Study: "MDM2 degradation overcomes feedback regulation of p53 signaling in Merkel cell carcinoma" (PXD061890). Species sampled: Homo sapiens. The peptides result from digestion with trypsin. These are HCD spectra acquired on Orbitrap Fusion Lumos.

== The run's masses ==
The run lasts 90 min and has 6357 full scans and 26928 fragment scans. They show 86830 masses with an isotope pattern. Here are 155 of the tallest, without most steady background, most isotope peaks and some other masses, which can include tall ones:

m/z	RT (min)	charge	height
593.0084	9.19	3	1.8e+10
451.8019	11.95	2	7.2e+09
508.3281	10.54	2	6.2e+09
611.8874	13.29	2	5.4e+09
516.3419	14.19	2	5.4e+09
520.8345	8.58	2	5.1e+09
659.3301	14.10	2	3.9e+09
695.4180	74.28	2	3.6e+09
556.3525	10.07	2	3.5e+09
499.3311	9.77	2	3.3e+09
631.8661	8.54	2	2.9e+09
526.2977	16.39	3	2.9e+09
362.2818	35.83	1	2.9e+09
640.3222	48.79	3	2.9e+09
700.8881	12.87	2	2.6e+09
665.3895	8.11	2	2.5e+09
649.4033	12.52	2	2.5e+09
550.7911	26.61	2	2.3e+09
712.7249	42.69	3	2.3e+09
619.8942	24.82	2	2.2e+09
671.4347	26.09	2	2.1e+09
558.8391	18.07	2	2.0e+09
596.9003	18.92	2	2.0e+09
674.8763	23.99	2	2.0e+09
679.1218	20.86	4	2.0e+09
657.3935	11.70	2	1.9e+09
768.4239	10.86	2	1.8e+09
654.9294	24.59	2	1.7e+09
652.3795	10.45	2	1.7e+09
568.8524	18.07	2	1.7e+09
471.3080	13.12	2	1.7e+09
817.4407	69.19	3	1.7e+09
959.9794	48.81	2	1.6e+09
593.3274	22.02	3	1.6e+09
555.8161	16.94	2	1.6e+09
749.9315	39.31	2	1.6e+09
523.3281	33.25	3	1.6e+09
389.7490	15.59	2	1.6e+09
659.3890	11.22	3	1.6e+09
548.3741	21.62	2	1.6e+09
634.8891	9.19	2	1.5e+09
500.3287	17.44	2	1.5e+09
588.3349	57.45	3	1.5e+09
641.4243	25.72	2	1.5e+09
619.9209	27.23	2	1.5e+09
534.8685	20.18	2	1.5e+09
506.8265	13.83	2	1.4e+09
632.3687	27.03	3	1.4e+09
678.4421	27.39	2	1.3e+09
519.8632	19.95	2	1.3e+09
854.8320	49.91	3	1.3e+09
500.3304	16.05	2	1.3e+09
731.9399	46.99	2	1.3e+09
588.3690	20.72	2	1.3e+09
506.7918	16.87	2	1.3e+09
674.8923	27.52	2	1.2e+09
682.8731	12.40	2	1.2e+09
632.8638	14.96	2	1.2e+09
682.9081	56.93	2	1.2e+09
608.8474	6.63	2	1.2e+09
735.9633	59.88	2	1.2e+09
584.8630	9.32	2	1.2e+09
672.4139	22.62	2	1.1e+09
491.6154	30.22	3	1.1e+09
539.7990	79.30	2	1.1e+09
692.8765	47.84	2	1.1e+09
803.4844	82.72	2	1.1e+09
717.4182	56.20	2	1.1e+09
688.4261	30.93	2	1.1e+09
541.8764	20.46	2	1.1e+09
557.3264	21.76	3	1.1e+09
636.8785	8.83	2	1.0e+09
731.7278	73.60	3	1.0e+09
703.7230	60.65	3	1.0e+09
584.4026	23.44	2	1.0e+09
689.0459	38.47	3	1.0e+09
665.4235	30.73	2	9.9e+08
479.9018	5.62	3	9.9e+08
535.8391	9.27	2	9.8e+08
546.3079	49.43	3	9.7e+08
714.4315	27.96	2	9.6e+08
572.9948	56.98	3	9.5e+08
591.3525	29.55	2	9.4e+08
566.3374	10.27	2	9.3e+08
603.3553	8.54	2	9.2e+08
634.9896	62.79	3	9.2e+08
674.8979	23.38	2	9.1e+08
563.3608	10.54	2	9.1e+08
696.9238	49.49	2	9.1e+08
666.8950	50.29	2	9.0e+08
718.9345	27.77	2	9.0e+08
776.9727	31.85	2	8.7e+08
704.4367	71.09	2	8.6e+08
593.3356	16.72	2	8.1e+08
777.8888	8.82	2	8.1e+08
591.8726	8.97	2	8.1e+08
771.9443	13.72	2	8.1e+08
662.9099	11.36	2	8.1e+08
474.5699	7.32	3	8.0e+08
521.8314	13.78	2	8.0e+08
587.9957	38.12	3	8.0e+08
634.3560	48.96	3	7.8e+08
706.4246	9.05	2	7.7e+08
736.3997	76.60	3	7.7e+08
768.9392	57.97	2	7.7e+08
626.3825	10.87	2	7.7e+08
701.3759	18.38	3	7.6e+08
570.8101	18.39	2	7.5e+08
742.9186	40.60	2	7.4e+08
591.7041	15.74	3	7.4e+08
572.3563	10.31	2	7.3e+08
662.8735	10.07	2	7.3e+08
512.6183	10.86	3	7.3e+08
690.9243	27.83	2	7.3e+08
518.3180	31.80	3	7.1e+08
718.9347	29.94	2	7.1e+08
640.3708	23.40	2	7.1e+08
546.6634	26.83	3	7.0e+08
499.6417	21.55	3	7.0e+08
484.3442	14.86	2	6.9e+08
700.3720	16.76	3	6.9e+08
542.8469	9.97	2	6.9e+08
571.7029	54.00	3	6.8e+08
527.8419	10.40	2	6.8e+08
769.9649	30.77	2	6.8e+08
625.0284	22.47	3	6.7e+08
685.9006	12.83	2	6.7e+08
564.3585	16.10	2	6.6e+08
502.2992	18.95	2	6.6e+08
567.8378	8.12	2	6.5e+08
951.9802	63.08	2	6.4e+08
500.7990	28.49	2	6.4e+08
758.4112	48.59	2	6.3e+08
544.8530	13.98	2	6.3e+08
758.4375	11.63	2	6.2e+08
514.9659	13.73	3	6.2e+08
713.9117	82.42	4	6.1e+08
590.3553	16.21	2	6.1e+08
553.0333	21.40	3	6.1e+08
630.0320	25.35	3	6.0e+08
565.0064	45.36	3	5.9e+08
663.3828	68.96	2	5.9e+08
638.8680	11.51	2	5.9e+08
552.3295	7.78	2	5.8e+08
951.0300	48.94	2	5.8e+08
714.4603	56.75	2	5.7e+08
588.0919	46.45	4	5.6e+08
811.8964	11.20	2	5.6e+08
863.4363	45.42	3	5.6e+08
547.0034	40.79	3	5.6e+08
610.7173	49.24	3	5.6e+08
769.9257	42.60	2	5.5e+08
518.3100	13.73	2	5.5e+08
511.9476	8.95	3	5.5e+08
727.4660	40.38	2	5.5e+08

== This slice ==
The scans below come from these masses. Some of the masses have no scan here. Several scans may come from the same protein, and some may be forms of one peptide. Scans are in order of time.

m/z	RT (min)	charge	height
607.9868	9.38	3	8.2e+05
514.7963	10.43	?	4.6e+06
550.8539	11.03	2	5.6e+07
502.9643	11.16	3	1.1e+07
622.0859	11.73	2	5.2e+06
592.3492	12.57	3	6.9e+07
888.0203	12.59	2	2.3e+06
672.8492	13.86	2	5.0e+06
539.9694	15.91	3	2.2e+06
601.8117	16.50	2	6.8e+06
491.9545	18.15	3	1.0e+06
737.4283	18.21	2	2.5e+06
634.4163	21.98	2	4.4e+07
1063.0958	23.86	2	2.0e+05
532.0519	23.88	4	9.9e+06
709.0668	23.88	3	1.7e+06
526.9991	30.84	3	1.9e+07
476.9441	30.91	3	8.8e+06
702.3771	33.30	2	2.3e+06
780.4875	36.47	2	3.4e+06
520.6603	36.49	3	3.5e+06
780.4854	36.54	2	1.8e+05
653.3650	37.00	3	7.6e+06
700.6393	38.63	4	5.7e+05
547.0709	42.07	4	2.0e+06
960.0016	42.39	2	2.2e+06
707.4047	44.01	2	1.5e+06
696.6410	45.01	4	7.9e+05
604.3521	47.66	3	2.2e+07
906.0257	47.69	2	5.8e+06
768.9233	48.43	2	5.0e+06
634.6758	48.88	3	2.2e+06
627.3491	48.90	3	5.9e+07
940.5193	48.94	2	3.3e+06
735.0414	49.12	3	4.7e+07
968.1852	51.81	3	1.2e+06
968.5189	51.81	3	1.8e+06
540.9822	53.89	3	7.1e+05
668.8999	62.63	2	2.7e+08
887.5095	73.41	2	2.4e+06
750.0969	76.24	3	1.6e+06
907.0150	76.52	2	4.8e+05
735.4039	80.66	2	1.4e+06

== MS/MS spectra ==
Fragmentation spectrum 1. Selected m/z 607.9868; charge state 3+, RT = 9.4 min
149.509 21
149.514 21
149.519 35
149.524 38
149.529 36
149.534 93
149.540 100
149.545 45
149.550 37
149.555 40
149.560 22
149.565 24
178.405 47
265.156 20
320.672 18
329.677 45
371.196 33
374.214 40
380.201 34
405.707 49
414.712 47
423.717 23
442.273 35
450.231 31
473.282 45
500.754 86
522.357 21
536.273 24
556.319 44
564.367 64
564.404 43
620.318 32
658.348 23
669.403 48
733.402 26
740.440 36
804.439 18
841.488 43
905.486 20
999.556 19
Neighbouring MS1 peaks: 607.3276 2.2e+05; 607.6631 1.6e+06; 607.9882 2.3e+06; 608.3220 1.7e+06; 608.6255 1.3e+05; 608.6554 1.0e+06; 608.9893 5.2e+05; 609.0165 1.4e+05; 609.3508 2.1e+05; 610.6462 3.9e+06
Candidates, best first: {"[TMTpro]-HSETSATALM[Oxidation]VAAGR": "firm"}
Peaks accounted for: 265.156: b2++, 320.672: b3-H2O++, 329.677: b3++, 371.196: b4-H2O++, 374.214: y4, 380.201: b4++, 414.712: b5-H2O++, 423.717: b5++, 442.273: b1, 450.231: b6-H2O++, 473.282: y5, 500.754: b7-H2O++, 536.273: b8-H2O++, 556.319: y6-CH4SO, 620.318: y6, 658.348: b3, 669.403: y7-CH4SO, 733.402: y7, 740.440: y8-CH4SO, 804.439: y8, 841.488: y9-CH4SO, 905.486: y9, 999.556: y11-CH4SO

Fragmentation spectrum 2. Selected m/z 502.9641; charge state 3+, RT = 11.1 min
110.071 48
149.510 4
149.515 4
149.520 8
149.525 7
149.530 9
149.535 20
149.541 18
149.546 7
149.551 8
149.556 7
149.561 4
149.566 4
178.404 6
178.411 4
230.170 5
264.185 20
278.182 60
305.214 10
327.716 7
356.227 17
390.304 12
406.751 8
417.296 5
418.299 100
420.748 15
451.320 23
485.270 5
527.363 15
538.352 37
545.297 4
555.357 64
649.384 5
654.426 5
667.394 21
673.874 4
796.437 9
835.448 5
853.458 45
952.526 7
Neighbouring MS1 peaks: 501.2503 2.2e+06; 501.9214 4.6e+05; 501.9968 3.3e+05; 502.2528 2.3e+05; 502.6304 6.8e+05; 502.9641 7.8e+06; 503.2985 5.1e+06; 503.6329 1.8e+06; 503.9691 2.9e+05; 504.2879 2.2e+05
Candidates, best first: {"[TMTpro]-LHVGEESK[TMTpro]": "firm"}
Peaks accounted for: 110.071: Imm-H, 278.182: b2++, 305.214: intact tag, 327.716: b3++, 356.227: b4++, 390.304: a1, 418.299: b1, 420.748: b5++, 451.320: y1, 485.270: b6++, 527.363: a2, 538.352: y2, 545.297: y7++, 555.357: b2, 649.384: y3-H2O, 654.426: b3, 667.394: y3, 796.437: y4, 835.448: y5-H2O, 853.458: y5, 952.526: y6

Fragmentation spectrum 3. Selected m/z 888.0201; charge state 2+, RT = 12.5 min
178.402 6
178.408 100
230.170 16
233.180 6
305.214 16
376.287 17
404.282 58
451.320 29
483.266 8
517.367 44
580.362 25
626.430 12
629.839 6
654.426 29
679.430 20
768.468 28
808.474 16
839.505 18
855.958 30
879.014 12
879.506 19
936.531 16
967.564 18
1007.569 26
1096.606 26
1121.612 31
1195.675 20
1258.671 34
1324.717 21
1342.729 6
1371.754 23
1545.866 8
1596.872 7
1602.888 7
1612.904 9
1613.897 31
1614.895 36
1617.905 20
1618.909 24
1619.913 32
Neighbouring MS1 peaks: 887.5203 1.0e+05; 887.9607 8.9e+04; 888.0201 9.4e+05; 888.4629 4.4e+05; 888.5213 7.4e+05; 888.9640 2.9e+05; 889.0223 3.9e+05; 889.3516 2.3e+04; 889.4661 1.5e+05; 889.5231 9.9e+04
Candidates, best first: {"[TMTpro]-VLHNAQEVEK[TMTpro]": "firm"}
Peaks accounted for: 305.214: intact tag, 376.287: a1, 404.282: b1, 451.320: y1, 517.367: b2, 580.362: y2, 626.430: a3, 629.839: y8++, 654.426: b3, 679.430: y3, 768.468: b4, 808.474: y4, 839.505: b5, 879.014: prec-H2O++, 879.506: prec-NH3++, 936.531: y5, 967.564: b6, 1007.569: y6, 1096.606: b7, 1121.612: y7, 1195.675: b8, 1258.671: y8, 1324.717: b9, 1371.754: y9

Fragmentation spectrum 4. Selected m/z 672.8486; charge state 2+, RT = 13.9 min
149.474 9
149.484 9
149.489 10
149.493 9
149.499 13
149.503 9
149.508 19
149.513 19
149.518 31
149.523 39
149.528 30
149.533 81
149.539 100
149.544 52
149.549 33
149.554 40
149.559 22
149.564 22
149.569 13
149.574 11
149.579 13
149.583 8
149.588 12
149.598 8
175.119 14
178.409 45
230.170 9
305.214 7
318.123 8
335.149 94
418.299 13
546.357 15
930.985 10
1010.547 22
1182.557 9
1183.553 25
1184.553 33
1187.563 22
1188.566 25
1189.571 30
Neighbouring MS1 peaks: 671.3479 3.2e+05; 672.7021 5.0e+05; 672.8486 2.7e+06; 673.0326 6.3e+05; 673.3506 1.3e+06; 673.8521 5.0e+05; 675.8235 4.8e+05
Candidates, best first: {"[TMTpro]-LQVSYDC[Carbamidomethyl]R": "firm"}
Peaks accounted for: 175.119: y1, 305.214: intact tag, 318.123: y2-NH3, 335.149: y2, 418.299: b1, 546.357: b2, 1010.547: b6

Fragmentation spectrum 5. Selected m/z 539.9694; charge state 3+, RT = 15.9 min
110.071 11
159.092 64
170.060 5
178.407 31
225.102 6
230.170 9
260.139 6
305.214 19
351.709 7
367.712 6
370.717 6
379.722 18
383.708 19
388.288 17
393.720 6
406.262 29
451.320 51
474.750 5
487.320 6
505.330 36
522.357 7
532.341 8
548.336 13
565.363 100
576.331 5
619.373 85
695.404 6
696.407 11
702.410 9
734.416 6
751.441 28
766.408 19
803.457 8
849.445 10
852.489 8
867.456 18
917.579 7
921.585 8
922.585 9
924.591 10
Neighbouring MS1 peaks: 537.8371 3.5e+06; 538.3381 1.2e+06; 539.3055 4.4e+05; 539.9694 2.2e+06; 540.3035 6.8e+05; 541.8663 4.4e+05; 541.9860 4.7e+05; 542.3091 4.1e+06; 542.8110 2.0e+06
Candidates, best first: {"[TMTpro]-TVNM[Oxidation]TWNK[TMTpro]": "firm"}
Peaks accounted for: 159.092: Imm-W, 305.214: intact tag, 367.712: y3-NH3++, 406.262: b1, 451.320: y1, 487.320: b2-H2O, 505.330: b2, 548.336: y2-NH3, 565.363: y2, 619.373: b3, 702.410: b4-CH4SO, 734.416: y3-NH3, 751.441: y3, 766.408: b4, 803.457: b5-CH4SO, 849.445: b5-H2O, 852.489: y4, 867.456: b5

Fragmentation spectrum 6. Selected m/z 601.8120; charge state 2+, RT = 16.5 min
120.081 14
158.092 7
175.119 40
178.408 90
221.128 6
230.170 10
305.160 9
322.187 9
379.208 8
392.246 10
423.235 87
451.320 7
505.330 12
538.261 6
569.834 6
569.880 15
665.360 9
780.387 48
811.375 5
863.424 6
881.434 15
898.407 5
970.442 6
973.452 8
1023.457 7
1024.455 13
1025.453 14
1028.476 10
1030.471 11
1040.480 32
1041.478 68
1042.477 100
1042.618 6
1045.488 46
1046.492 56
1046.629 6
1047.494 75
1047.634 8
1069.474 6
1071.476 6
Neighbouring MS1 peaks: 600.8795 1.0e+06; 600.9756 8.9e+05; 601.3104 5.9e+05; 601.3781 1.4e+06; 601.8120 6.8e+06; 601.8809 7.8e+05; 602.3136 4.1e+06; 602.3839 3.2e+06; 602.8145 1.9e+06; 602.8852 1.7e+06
Candidates, best first: {"[TMTpro]-SLC[Carbamidomethyl]DTFR": "firm"}
Peaks accounted for: 120.081: Imm-F, 158.092: y1-NH3, 175.119: y1, 305.160: y2-NH3, 322.187: y2, 392.246: b1, 423.235: y3, 505.330: b2, 538.261: y4, 665.360: b3, 780.387: b4, 811.375: y6, 863.424: b5-H2O, 881.434: b5

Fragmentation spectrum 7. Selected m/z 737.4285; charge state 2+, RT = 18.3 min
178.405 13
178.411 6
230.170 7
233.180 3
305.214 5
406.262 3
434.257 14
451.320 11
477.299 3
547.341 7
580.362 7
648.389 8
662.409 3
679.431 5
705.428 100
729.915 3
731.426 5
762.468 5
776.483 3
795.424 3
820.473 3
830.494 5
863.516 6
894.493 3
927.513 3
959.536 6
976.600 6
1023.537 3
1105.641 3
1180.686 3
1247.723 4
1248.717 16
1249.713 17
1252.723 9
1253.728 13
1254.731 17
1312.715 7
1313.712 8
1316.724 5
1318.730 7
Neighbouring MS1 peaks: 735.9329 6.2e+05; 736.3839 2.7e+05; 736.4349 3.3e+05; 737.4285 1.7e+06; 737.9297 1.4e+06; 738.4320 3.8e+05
Candidates, best first: {"[TMTpro]-ELTM[Oxidation]VEK[TMTpro]": "firm"}
Peaks accounted for: 305.214: intact tag, 406.262: a1, 434.257: b1, 451.320: y1, 547.341: b2, 580.362: y2, 648.389: b3, 662.409: y3-NH3, 679.431: y3, 705.428: prec-CH4SO++, 731.426: b4-CH4SO, 762.468: y4-CH4SO, 795.424: b4, 830.494: b5-CH4SO, 863.516: y5-CH4SO, 894.493: b5, 927.513: y5, 959.536: b6-CH4SO, 976.600: y6-CH4SO, 1023.537: b6

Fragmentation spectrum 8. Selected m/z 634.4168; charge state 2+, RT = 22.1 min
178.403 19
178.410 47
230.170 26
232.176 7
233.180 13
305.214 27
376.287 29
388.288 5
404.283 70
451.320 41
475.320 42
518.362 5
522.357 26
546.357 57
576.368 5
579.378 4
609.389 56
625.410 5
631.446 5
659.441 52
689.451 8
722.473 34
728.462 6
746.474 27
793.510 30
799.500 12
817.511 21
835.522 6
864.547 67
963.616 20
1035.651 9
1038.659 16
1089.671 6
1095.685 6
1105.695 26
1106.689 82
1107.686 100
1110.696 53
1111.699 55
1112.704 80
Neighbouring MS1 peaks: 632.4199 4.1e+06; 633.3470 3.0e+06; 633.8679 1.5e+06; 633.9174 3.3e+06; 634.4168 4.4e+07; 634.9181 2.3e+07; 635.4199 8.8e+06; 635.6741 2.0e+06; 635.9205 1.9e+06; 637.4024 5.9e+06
Candidates, best first: {"[TMTpro]-VAALSAK[TMTpro]": "firm"}
Peaks accounted for: 305.214: intact tag, 376.287: a1, 404.283: b1, 451.320: y1, 475.320: b2, 518.362: a3, 522.357: y2, 546.357: b3, 609.389: y3, 625.410: prec-H2O++, 631.446: a4, 659.441: b4, 722.473: y4, 728.462: b5-H2O, 746.474: b5, 793.510: y5, 799.500: b6-H2O, 817.511: b6, 864.547: y6

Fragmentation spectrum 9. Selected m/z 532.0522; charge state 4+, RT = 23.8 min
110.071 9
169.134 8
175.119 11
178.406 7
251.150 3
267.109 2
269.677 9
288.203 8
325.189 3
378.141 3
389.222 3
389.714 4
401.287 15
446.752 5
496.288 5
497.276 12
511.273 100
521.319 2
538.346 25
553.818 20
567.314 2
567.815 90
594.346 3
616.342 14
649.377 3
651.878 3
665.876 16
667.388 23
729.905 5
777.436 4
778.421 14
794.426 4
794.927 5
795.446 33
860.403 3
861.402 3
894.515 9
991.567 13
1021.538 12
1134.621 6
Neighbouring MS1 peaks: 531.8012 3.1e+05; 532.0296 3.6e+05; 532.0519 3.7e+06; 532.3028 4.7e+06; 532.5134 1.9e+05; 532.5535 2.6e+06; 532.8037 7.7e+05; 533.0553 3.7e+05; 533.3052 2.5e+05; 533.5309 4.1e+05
Candidates, best first: {"[TMTpro]-RPNYGEIPVQEHLLR": "firm"}
Peaks accounted for: 110.071: Imm-H, 175.119: y1, 251.150: int HL, 267.109: int EH, 269.677: y4++, 288.203: y2, 325.189: y5-H2O++, 389.222: y6-H2O++, 389.714: y6-NH3++, 401.287: y3, 446.752: b5++, 496.288: y8++, 511.273: b6++, 521.319: y4-NH3, 538.346: y4, 567.815: b7++, 616.342: b8++, 649.377: y5-H2O, 665.876: b9++, 667.388: y5, 729.905: b10++, 777.436: y6-H2O, 778.421: y6-NH3, 794.426: b11++, 794.927: b11++ M+1, 795.446: y6, 894.515: y7, 991.567: y8, 1021.538: b6, 1134.621: b7

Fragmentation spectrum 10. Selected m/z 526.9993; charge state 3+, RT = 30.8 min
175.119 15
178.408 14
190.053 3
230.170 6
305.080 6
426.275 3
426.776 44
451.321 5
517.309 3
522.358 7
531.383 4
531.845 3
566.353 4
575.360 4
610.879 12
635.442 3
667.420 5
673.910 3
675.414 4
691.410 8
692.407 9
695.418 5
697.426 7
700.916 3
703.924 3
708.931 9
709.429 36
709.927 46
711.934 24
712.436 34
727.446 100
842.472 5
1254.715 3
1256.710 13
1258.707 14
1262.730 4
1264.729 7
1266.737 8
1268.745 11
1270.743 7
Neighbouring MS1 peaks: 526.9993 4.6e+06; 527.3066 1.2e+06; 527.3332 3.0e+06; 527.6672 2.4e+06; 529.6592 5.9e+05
Candidates, best first: {"[TMTpro]-K[TMTpro]DPLSALAR": "firm"}
Peaks accounted for: 175.119: y1, 426.776: b2++, 517.309: y5, 531.845: b4++, 566.353: b5-H2O++, 575.360: b5++, 610.879: b6++, 667.420: b7++, 709.429: y7-H2O, 727.446: y7, 842.472: y8

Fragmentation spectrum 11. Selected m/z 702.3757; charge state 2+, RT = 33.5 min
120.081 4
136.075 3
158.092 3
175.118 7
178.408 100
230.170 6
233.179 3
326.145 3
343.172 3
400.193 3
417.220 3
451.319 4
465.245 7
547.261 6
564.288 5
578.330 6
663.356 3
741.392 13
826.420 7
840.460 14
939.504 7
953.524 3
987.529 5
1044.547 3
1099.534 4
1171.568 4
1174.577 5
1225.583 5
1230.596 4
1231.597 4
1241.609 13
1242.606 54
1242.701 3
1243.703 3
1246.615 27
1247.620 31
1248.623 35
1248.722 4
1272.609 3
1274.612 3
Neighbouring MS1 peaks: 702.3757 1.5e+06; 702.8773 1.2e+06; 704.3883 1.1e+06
Candidates, best first: {"[TMTpro]-C[Carbamidomethyl]LYVFGGQR": "firm"}
Peaks accounted for: 120.081: Imm-F, 136.075: Imm-Y, 158.092: y1-NH3, 175.118: y1, 343.172: y3-NH3, 400.193: y4-NH3, 417.220: y4, 465.245: b1, 547.261: y5-NH3, 564.288: y5, 578.330: b2, 663.356: y6, 741.392: b3, 826.420: y7, 840.460: b4, 939.504: y8, 987.529: b5, 1044.547: b6

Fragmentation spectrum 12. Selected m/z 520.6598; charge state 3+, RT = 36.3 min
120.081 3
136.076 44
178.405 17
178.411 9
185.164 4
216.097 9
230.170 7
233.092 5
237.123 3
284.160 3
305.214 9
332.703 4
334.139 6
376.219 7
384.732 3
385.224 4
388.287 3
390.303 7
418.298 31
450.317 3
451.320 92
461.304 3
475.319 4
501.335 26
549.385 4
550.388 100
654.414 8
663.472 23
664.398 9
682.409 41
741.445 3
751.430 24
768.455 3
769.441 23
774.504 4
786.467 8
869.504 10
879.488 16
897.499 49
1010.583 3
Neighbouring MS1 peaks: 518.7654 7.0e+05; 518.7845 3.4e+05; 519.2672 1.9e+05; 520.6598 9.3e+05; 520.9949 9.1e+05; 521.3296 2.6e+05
Candidates, best first: {"[TMTpro]-ITYSQIVK[TMTpro]": "firm"}
Peaks accounted for: 136.076: Imm-Y, 216.097: int SQ, 305.214: intact tag, 390.303: a1, 418.298: b1, 451.320: y1, 501.335: b2-H2O, 550.388: y2, 654.414: a3, 663.472: y3, 664.398: b3-H2O, 682.409: b3, 741.445: a4, 751.430: b4-H2O, 769.441: b4, 774.504: y4-NH3, 869.504: a5, 879.488: b5-H2O, 897.499: b5, 1010.583: b6

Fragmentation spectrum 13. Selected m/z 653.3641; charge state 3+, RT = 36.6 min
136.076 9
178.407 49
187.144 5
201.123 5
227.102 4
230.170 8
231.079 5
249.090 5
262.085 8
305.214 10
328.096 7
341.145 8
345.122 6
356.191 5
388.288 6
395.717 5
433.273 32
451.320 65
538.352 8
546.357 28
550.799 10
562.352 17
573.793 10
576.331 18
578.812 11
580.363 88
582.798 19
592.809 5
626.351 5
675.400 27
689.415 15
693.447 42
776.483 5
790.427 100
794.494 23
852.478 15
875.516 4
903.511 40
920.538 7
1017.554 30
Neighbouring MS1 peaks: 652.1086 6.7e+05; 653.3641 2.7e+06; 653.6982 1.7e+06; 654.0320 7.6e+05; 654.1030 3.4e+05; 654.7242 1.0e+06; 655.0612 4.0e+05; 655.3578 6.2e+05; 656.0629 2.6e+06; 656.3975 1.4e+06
Candidates, best first: {"[TMTpro]-QIEDLNM[Oxidation]TLEK[TMTpro]": "firm"}
Peaks accounted for: 231.079: int M[Oxidation]T-H2O, 249.090: int M[Oxidation]T, 262.085: int NM[Oxidation], 305.214: intact tag, 433.273: b1, 451.320: y1, 546.357: b2, 562.352: y2-H2O, 580.363: y2, 675.400: b3, 693.447: y3, 776.483: y4-H2O, 790.427: b4, 794.494: y4, 875.516: a5, 903.511: b5, 1017.554: b6

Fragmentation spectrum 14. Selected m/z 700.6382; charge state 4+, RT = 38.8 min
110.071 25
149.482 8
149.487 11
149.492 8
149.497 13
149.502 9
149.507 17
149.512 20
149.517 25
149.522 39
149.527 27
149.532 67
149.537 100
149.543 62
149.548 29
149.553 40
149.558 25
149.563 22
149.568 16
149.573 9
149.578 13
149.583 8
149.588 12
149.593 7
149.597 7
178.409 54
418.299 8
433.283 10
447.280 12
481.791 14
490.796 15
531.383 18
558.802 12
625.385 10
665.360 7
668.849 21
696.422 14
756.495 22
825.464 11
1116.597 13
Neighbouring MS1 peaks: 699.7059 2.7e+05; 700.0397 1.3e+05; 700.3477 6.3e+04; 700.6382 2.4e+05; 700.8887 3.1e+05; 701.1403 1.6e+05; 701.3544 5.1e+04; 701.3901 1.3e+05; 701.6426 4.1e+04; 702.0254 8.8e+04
Candidates, best first: {"[TMTpro]-LLPAGHSVSGSLLM[Oxidation]PGHEASSK[TMTpro]": "good"}
Peaks accounted for: 110.071: Imm-H, 418.299: b1, 447.280: b6++, 481.791: b7-H2O++, 490.796: b7++, 531.383: b2, 558.802: y8++, 625.385: y3, 696.422: y4, 756.495: b5, 825.464: y5, 1116.597: y8

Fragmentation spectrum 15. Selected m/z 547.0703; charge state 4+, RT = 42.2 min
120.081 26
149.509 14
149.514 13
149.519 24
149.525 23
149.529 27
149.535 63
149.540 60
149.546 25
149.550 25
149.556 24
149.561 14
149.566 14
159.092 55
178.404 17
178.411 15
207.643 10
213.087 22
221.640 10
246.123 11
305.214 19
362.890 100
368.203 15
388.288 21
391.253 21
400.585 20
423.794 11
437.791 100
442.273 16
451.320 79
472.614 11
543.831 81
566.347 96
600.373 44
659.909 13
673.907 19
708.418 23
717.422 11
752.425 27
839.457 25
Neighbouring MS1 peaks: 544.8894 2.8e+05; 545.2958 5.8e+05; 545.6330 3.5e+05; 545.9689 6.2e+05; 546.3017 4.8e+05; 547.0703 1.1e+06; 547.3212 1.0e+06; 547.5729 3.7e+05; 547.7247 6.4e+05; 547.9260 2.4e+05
Candidates, best first: {"[TMTpro]-HK[TMTpro]PDLFSWDK[TMTpro]": "firm"}
Peaks accounted for: 120.081: Imm-F, 159.092: Imm-W, 213.087: int PD, 221.640: b1++, 305.214: intact tag, 362.890: b4+++, 368.203: y3-NH3++, 400.585: b5+++, 437.791: b2++, 442.273: b1, 451.320: y1, 543.831: b4++, 566.347: y2, 600.373: b5++, 673.907: b6++, 708.418: b7-H2O++, 717.422: b7++, 752.425: y3, 839.457: y4

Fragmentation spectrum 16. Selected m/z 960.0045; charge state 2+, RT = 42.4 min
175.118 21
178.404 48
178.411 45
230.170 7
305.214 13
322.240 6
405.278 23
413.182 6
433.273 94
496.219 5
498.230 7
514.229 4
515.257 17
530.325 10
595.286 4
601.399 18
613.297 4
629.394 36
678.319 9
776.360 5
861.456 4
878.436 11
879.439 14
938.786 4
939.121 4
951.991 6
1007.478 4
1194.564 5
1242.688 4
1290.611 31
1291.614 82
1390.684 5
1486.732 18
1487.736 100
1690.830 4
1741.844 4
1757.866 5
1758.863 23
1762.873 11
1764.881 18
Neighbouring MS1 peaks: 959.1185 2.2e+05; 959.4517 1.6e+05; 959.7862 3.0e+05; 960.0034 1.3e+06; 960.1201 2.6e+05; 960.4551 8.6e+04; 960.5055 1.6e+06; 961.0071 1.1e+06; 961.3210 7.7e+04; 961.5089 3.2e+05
Candidates, best first: {"[TMTpro]-QPVPWETVYPGADR": "firm"}
Peaks accounted for: 175.118: y1, 305.214: intact tag, 405.278: a1, 413.182: int PWE, 433.273: b1, 498.230: y5-NH3, 514.229: int PWET, 515.257: y5, 530.325: b2, 601.399: a3, 613.297: int PWETV, 629.394: b3, 678.319: y6, 776.360: int PWETVY, 878.436: y8, 1007.478: y9, 1290.611: y11, 1486.732: y13

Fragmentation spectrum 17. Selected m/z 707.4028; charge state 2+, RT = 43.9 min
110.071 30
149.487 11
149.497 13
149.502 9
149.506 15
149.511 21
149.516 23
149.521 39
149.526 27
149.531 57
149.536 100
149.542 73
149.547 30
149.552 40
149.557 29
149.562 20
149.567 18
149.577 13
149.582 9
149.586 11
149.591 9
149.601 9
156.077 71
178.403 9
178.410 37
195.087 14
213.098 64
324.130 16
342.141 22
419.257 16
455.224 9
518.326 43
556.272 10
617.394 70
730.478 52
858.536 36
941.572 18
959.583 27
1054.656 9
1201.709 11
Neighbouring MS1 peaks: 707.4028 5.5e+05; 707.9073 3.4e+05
Candidates, best first: {"[TMTpro]-NVVLQTLEGH": "firm"}
Peaks accounted for: 110.071: Imm-H, 156.077: y1, 195.087: y2-H2O, 213.098: y2, 324.130: y3-H2O, 342.141: y3, 419.257: b1, 455.224: y4, 518.326: b2, 556.272: y5, 617.394: b3, 730.478: b4, 858.536: b5, 941.572: b6-H2O, 959.583: b6, 1054.656: b7-H2O, 1201.709: b8

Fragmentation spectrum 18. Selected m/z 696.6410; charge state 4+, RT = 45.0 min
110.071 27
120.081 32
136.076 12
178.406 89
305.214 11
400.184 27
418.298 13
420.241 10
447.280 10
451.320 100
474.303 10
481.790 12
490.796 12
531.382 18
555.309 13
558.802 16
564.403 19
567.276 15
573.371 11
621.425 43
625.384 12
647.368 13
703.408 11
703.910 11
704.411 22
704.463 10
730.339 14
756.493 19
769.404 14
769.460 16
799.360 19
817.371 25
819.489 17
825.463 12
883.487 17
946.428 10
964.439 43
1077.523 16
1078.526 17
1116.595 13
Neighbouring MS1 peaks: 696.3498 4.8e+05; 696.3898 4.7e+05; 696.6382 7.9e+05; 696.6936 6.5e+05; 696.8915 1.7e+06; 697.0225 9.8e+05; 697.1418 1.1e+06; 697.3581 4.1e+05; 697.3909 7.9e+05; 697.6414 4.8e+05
Compared with scan 14, this peptide measures about 15.99 Da lighter. Recurring here: that scan's b2, b5, b6++, b7++, y3, y5, y8 and y8++.
Candidates, best first: {"[TMTpro]-LLPAGHSVSGSLLMPGHEASSK[TMTpro]": "good"}
Peaks accounted for: 110.071: Imm-H, 305.214: intact tag, 418.298: b1, 447.280: b6++, 451.320: y1, 481.790: b7-H2O++, 490.796: b7++, 531.382: b2, 558.802: y8++, 625.384: y3, 703.408: b12-H2O++, 703.910: b12-H2O++ M+1, 756.493: b5, 825.463: y5, 1116.595: y8

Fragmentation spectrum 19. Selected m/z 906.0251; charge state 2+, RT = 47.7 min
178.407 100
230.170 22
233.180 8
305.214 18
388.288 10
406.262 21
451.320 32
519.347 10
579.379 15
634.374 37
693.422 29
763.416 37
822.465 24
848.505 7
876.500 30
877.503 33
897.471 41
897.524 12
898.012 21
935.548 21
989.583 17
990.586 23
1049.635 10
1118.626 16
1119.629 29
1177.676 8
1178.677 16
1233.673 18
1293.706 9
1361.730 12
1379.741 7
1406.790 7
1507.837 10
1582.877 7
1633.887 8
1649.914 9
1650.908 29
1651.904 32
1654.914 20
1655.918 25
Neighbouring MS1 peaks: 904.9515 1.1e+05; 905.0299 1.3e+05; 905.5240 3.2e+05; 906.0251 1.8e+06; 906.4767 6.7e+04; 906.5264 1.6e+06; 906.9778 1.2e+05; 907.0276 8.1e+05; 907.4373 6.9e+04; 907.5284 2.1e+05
Candidates, best first: {"[TMTpro]-TLDEILENQK[TMTpro]": "firm"}
Peaks accounted for: 305.214: intact tag, 406.262: b1, 451.320: y1, 519.347: b2, 579.379: y2, 634.374: b3, 693.422: y3, 763.416: b4, 822.465: y4, 848.505: a5, 876.500: b5, 877.503: b5 M+1, 935.548: y5, 989.583: b6, 1118.626: b7, 1177.676: y7

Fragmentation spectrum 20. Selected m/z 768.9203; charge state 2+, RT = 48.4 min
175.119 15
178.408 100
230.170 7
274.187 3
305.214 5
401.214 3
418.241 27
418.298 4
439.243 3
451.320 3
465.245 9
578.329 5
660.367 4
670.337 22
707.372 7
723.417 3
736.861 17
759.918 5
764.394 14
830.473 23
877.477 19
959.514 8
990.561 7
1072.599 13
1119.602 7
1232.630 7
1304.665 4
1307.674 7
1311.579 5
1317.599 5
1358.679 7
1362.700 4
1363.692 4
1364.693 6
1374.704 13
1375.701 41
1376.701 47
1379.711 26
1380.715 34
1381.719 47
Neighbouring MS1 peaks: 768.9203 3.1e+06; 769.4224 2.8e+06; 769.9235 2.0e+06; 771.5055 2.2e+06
Candidates, best first: {"[TMTpro]-C[Carbamidomethyl]LEGILEGSVR": "firm"}
Peaks accounted for: 175.119: y1, 274.187: y2, 305.214: intact tag, 401.214: y4-NH3, 418.241: y4, 465.245: b1, 578.329: b2, 660.367: y6, 707.372: b3, 759.918: prec-H2O++, 764.394: b4, 830.473: y8, 877.477: b5, 959.514: y9, 990.561: b6, 1072.599: y10, 1119.602: b7

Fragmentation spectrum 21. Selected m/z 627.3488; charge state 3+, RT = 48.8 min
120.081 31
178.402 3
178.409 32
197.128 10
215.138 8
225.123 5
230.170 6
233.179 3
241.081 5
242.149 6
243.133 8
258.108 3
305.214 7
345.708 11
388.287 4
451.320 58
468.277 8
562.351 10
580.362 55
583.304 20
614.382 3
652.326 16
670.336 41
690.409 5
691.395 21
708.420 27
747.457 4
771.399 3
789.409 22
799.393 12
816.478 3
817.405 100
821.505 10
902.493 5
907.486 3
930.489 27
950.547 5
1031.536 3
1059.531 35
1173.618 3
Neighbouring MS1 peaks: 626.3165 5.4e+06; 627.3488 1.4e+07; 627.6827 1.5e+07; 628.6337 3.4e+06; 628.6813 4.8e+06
Candidates, best first: {"[TMTpro]-YDSFIELQEK[TMTpro]": "firm"}
Peaks accounted for: 120.081: Imm-F, 215.138: int IE-CO, 225.123: int IE-H2O, 242.149: int LQ, 243.133: int IE, 258.108: int QE, 305.214: intact tag, 345.708: y3-H2O++, 451.320: y1, 468.277: b1, 562.351: y2-H2O, 580.362: y2, 583.304: b2, 652.326: b3-H2O, 670.336: b3, 690.409: y3-H2O, 691.395: y3-NH3, 708.420: y3, 789.409: a4, 799.393: b4-H2O, 817.405: b4, 821.505: y4, 902.493: a5, 930.489: b5, 950.547: y5, 1031.536: a6, 1059.531: b6

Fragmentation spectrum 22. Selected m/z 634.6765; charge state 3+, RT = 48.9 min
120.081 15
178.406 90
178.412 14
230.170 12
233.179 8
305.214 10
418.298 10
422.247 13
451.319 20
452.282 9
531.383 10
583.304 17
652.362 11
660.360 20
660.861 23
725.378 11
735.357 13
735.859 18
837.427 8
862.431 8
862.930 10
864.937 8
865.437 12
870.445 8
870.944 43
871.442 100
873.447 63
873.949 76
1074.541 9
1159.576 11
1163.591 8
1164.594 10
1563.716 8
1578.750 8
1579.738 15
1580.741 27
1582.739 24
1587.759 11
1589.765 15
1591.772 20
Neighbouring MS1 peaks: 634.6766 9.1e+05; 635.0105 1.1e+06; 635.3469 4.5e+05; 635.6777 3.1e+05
Candidates, best first: unassigned

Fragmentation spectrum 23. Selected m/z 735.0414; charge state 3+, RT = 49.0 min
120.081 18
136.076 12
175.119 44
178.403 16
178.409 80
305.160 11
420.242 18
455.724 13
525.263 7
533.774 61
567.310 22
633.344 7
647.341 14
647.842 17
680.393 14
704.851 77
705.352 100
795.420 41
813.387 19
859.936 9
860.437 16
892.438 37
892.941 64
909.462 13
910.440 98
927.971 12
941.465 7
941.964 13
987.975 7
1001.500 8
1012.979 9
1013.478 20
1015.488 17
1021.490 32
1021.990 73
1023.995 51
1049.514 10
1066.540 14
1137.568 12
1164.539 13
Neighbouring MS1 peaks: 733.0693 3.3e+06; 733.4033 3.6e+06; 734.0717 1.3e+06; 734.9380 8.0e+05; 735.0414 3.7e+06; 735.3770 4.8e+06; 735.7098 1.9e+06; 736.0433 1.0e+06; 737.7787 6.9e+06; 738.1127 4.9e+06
Candidates, best first: {"[TMTpro]-DFIDNLDRPPGSSYFR": "firm"}
Peaks accounted for: 120.081: Imm-F, 136.076: Imm-Y, 175.119: y1, 305.160: y2-NH3, 420.242: b1, 455.724: y8++, 525.263: y9-NH3++, 533.774: y9++, 567.310: b2, 647.341: b8++, 647.842: b8++ M+1, 680.393: b3, 704.851: y12++, 705.352: y12++ M+1, 795.420: b4, 813.387: y7, 859.936: b13++, 860.437: b13++ M+1, 892.438: y15++, 892.941: y15++ M+1, 909.462: b5, 910.440: y8, 941.465: b14++, 941.964: b14++ M+1, 1049.514: y9-NH3, 1066.540: y9, 1137.568: b7, 1164.539: y10-NH3

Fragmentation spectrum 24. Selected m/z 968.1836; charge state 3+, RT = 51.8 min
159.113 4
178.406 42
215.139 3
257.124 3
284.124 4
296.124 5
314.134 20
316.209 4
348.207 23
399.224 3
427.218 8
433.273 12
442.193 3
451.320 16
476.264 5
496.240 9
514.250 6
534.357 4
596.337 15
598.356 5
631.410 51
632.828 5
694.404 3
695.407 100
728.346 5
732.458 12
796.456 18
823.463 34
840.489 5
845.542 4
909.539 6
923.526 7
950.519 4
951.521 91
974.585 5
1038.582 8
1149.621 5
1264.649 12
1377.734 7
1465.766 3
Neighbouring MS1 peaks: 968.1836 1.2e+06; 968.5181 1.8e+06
Candidates, best first: {"[TMTpro]-QYVQQPTDLSVDSVELTPM[Oxidation]K[TMTpro]": "firm"}
Peaks accounted for: 215.139: int LT, 257.124: int QQ, 296.124: int PTD-H2O, 314.134: int PTD, 316.209: y3-CH4SO++, 348.207: y3++, 427.218: int PTDL, 433.273: b1, 442.193: int QPTD, 451.320: y1, 514.250: int PTDLS, 534.357: y2-CH4SO, 596.337: b2, 598.356: y2, 631.410: y3-CH4SO, 695.407: b3, 732.458: y4-CH4SO, 796.456: y4, 823.463: b4, 845.542: y5-CH4SO, 909.539: y5, 923.526: a5, 951.521: b5, 974.585: y6-CH4SO, 1038.582: y6, 1149.621: b7, 1264.649: b8, 1377.734: b9

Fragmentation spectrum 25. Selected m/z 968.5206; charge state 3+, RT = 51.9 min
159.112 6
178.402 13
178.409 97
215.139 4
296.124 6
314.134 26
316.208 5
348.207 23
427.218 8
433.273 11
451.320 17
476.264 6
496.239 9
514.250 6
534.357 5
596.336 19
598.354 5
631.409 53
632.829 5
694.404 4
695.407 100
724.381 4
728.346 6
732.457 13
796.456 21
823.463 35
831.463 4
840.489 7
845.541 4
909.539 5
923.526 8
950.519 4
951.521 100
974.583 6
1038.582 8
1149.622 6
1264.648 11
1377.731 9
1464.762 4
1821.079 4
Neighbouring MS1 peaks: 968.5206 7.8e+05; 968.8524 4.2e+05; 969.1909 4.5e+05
Candidates, best first: {"[TMTpro]-QYVQQPTDLSVDSVELTPM[Oxidation]K[TMTpro] with an M+1 precursor": "firm"}
Peaks accounted for: 215.139: int LT, 296.124: int PTD-H2O, 314.134: int PTD, 316.208: y3-CH4SO++, 348.207: y3++, 427.218: int PTDL, 433.273: b1, 451.320: y1, 514.250: int PTDLS, 534.357: y2-CH4SO, 596.336: b2, 598.354: y2, 631.409: y3-CH4SO, 695.407: b3, 732.457: y4-CH4SO, 796.456: y4, 823.463: b4, 845.541: y5-CH4SO, 909.539: y5, 923.526: a5, 951.521: b5, 974.583: y6-CH4SO, 1038.582: y6, 1149.622: b7, 1264.648: b8, 1377.731: b9, 1464.762: b10

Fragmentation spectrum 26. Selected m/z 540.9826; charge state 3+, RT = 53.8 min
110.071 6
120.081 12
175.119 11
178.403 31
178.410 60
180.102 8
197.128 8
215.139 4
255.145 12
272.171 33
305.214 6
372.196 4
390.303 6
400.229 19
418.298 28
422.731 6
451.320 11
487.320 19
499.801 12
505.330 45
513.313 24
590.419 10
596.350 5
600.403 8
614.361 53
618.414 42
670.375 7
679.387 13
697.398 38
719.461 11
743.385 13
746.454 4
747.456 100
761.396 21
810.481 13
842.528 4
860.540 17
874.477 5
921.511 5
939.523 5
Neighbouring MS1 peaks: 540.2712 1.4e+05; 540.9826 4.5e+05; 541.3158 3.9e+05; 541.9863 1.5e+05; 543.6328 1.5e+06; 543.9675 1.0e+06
Candidates, best first: {"[TMTpro]-ISLEIM[Oxidation]TLQPR": "firm"}
Peaks accounted for: 175.119: y1, 197.128: int TL-H2O, 215.139: int TL, 255.145: y2-NH3, 272.171: y2, 305.214: intact tag, 372.196: y6-H2O++, 390.303: a1, 400.229: y3, 418.298: b1, 487.320: b2-H2O, 505.330: b2, 513.313: y4, 590.419: a3, 596.350: y5-H2O, 600.403: b3-H2O, 614.361: y5, 618.414: b3, 697.398: y6-CH4SO, 719.461: a4, 743.385: y6-H2O, 747.456: b4, 761.396: y6, 810.481: y7-CH4SO, 842.528: b5-H2O, 860.540: b5, 874.477: y7, 939.523: y8-CH4SO

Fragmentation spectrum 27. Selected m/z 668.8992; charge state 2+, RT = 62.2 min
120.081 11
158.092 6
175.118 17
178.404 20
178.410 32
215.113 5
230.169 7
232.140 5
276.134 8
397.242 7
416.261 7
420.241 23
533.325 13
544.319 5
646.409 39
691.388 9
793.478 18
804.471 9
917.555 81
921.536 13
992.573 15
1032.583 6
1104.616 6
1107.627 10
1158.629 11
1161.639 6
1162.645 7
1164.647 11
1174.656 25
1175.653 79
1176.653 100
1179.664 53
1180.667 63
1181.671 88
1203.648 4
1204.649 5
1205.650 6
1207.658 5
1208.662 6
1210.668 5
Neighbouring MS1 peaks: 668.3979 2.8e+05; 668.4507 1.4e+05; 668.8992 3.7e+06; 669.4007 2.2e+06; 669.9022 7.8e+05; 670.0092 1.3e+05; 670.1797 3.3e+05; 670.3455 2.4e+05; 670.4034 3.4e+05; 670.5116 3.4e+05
Candidates, best first: {"[TMTpro]-DLLFQALGR": "firm"}
Peaks accounted for: 120.081: Imm-F, 158.092: y1-NH3, 175.118: y1, 215.113: y2-NH3, 232.140: y2, 416.261: y4, 420.241: b1, 533.325: b2, 544.319: y5, 646.409: b3, 691.388: y6, 793.478: b4, 804.471: y7, 917.555: y8, 921.536: b5, 992.573: b6

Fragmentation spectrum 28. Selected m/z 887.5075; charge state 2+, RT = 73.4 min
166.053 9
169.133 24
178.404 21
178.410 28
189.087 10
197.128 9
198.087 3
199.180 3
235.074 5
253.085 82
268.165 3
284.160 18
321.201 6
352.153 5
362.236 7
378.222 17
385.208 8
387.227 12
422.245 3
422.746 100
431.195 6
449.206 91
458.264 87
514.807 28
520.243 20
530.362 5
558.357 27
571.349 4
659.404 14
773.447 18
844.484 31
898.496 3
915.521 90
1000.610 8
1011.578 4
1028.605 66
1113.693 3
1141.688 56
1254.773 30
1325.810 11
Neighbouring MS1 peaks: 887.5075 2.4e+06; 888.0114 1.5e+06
Candidates, best first: {"[TMTpro]-GPVTNAAILLAPVSM[Oxidation]": "firm"}
Peaks accounted for: 166.053: y1, 169.133: int PV-CO, 189.087: y2-CH4SO, 197.128: int PV, 235.074: y2-H2O, 253.085: y2, 268.165: int APV, 284.160: int PVS, 352.153: y3, 362.236: b1, 385.208: y4-CH4SO, 431.195: y4-H2O, 449.206: y4, 520.243: y5, 530.362: a3, 558.357: b3, 659.404: b4, 773.447: b5, 844.484: b6, 898.496: b7-NH3, 915.521: b7, 1000.610: a8, 1011.578: b8-NH3, 1028.605: b8, 1113.693: a9, 1141.688: b9, 1254.773: b10, 1325.810: b11

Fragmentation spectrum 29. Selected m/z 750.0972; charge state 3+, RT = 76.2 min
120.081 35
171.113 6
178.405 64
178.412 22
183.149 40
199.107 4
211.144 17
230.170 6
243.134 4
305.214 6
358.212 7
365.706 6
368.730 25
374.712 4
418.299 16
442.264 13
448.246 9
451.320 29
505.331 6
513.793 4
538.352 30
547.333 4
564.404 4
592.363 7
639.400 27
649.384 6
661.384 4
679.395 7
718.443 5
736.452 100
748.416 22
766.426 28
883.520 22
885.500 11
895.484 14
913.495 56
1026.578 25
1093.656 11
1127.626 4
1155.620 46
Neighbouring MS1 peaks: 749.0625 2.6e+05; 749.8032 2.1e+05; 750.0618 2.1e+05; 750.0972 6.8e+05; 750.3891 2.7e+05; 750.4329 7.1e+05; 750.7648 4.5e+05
Candidates, best first: {"[TMTpro]-ISSSSFIEPIFPTSK[TMTpro]": "firm"}
Peaks accounted for: 120.081: Imm-F, 171.113: int PT-CO, 183.149: int PI-CO, 199.107: int PT, 211.144: int PI, 243.134: int IE, 305.214: intact tag, 358.212: int PIF, 368.730: y4++, 418.299: b1, 442.264: y5++, 451.320: y1, 505.331: b2, 538.352: y2, 547.333: y7++, 592.363: b3, 639.400: y3, 661.384: b4-H2O, 679.395: b4, 718.443: y4-H2O, 736.452: y4, 748.416: b5-H2O, 766.426: b5, 883.520: y5, 885.500: a6, 895.484: b6-H2O, 913.495: b6, 1026.578: b7, 1093.656: y7, 1127.626: a8, 1155.620: b8

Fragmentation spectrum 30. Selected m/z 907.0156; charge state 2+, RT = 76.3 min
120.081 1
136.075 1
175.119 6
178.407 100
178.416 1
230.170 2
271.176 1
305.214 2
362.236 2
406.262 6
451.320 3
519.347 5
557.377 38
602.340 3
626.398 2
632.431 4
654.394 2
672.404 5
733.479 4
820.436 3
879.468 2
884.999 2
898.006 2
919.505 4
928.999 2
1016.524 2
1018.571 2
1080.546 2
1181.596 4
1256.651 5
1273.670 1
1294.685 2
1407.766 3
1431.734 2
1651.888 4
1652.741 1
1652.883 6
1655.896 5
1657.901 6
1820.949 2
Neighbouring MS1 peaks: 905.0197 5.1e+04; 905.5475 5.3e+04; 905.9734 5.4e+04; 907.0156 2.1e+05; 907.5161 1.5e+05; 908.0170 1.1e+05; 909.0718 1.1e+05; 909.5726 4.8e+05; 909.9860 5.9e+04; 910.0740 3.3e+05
Candidates, best first: {"[TMTpro]-TLLTFC[Carbamidomethyl]TN[Deamidated]GVLLR": "firm"}
Peaks accounted for: 120.081: Imm-F, 175.119: y1, 271.176: y2-NH3, 305.214: intact tag, 406.262: b1, 519.347: b2, 557.377: y5, 632.431: b3, 672.404: y6, 733.479: b4, 898.006: prec-H2O++, 1080.546: y9, 1181.596: y10, 1256.651: b8, 1294.685: y11, 1407.766: y12

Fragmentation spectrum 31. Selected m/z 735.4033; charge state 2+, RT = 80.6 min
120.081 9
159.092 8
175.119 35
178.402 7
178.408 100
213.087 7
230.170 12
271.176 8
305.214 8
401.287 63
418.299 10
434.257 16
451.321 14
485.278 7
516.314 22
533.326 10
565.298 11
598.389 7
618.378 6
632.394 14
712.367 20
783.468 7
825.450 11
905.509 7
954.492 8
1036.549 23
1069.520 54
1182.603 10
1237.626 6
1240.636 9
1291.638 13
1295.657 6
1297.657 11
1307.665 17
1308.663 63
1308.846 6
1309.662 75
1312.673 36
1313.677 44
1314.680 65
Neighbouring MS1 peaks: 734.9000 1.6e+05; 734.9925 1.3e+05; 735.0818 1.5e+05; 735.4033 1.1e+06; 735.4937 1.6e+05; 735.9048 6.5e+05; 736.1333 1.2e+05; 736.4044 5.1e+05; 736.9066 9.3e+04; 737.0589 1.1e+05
Candidates, best first: {"[TMTpro]-EMFLEDILR": "firm"}
Peaks accounted for: 120.081: Imm-F, 175.119: y1, 271.176: y2-NH3, 305.214: intact tag, 401.287: y3, 434.257: b1, 516.314: y4, 565.298: b2, 712.367: b3, 825.450: b4, 905.509: y7, 954.492: b5, 1036.549: y8, 1069.520: b6, 1182.603: b7

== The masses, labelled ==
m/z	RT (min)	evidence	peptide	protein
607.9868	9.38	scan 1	[TMTpro]-HSETSATALM[Oxidation]VAAGR	YTHDC2
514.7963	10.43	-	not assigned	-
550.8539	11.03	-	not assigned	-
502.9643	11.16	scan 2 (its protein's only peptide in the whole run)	[TMTpro]-LHVGEESK[TMTpro]	PIP4K2B (rests on one peptide)
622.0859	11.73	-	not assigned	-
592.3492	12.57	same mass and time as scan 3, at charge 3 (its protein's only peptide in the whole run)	[TMTpro]-VLHNAQEVEK[TMTpro]	LIG3 (rests on one peptide)
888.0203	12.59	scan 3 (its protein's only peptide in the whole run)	[TMTpro]-VLHNAQEVEK[TMTpro]	LIG3 (rests on one peptide)
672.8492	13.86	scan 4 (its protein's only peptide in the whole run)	[TMTpro]-LQVSYDC[Carbamidomethyl]R	PEG10 (rests on one peptide)
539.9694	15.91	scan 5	[TMTpro]-TVNM[Oxidation]TWNK[TMTpro]	UTRN
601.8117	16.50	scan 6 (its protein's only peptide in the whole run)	[TMTpro]-SLC[Carbamidomethyl]DTFR	NXF1 (rests on one peptide)
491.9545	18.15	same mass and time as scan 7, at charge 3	[TMTpro]-ELTM[Oxidation]VEK[TMTpro]	CHML
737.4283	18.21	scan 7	[TMTpro]-ELTM[Oxidation]VEK[TMTpro]	CHML
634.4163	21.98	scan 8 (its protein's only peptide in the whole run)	[TMTpro]-VAALSAK[TMTpro]	CC2D1B (rests on one peptide)
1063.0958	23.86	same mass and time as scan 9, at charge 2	[TMTpro]-RPNYGEIPVQEHLLR	SPECC1L
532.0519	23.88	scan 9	[TMTpro]-RPNYGEIPVQEHLLR	SPECC1L
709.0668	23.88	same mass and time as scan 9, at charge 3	[TMTpro]-RPNYGEIPVQEHLLR	SPECC1L
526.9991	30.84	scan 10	[TMTpro]-K[TMTpro]DPLSALAR	SPECC1L
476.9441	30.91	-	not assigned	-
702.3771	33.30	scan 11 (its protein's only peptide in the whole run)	[TMTpro]-C[Carbamidomethyl]LYVFGGQR	MKLN1 (rests on one peptide)
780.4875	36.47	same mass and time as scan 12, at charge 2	[TMTpro]-ITYSQIVK[TMTpro]	CHML
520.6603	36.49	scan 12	[TMTpro]-ITYSQIVK[TMTpro]	CHML
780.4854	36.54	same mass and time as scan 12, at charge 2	[TMTpro]-ITYSQIVK[TMTpro]	CHML
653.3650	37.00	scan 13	[TMTpro]-QIEDLNM[Oxidation]TLEK[TMTpro]	SPECC1L
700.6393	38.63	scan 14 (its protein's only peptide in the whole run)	[TMTpro]-LLPAGHSVSGSLLM[Oxidation]PGHEASSK[TMTpro]	NGRN (rests on one peptide)
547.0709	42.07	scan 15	[TMTpro]-HK[TMTpro]PDLFSWDK[TMTpro]	UTRN
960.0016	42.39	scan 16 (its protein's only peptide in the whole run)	[TMTpro]-QPVPWETVYPGADR	MAPK7 (rests on one peptide)
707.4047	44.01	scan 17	[TMTpro]-NVVLQTLEGH	FLOT2
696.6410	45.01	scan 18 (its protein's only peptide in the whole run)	[TMTpro]-LLPAGHSVSGSLLMPGHEASSK[TMTpro]	NGRN (rests on one peptide)
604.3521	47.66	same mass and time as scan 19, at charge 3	[TMTpro]-TLDEILENQK[TMTpro]	UTRN
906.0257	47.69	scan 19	[TMTpro]-TLDEILENQK[TMTpro]	UTRN
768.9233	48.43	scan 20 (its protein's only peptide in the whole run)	[TMTpro]-C[Carbamidomethyl]LEGILEGSVR	TRIM13 (rests on one peptide)
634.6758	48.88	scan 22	not assigned	-
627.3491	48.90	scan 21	[TMTpro]-YDSFIELQEK[TMTpro]	FARSB
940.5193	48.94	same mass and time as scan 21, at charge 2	[TMTpro]-YDSFIELQEK[TMTpro]	FARSB
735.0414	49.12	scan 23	[TMTpro]-DFIDNLDRPPGSSYFR	RABL6
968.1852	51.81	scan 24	[TMTpro]-QYVQQPTDLSVDSVELTPM[Oxidation]K[TMTpro]	HYCC2
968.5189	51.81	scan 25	[TMTpro]-QYVQQPTDLSVDSVELTPM[Oxidation]K[TMTpro] with an M+1 precursor	HYCC2
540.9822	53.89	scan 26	[TMTpro]-ISLEIM[Oxidation]TLQPR	FLOT2
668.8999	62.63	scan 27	[TMTpro]-DLLFQALGR	FARSB
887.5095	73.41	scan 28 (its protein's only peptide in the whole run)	[TMTpro]-GPVTNAAILLAPVSM[Oxidation]	WDR18 (rests on one peptide)
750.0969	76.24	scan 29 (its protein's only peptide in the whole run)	[TMTpro]-ISSSSFIEPIFPTSK[TMTpro]	TMTC3 (rests on one peptide)
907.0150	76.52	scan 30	[TMTpro]-TLLTFC[Carbamidomethyl]TN[Deamidated]GVLLR	YTHDC2
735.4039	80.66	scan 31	[TMTpro]-EMFLEDILR	YTHDC2

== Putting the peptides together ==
- Scans 1, 30 and 31: 3 peptides of 3'-5' RNA helicase YTHDC2 (YTHDC2, Q9H6S0). These scans cover residues 286-298, 377-385 and 503-517 of its 1430 residues.
- Scans 5, 15 and 19: 3 peptides of Utrophin (UTRN, P46939). These scans cover residues 192-201, 952-961 and 2166-2173 of its 3433 residues.
- Scans 7 and 12: 2 peptides of Rab proteins geranylgeranyltransferase component A 2 (CHML, P26374). These scans cover residues 217-224 and 288-294 of its 656 residues.
- Scans 9, 10 and 13: 3 peptides of Cytospin-A (SPECC1L, Q69YQ0). These scans cover residues 661-671, 905-919 and 999-1007 of its 1117 residues.
- Scans 17 and 26: 2 peptides of Flotillin-2 (FLOT2, Q14254). These scans cover residues 45-55 and 101-110 of its 428 residues.
- Scans 21 and 27: 2 peptides of Phenylalanine--tRNA ligase beta subunit (FARSB, Q9NSD9). These scans cover residues 9-17 and 136-145 of its 589 residues.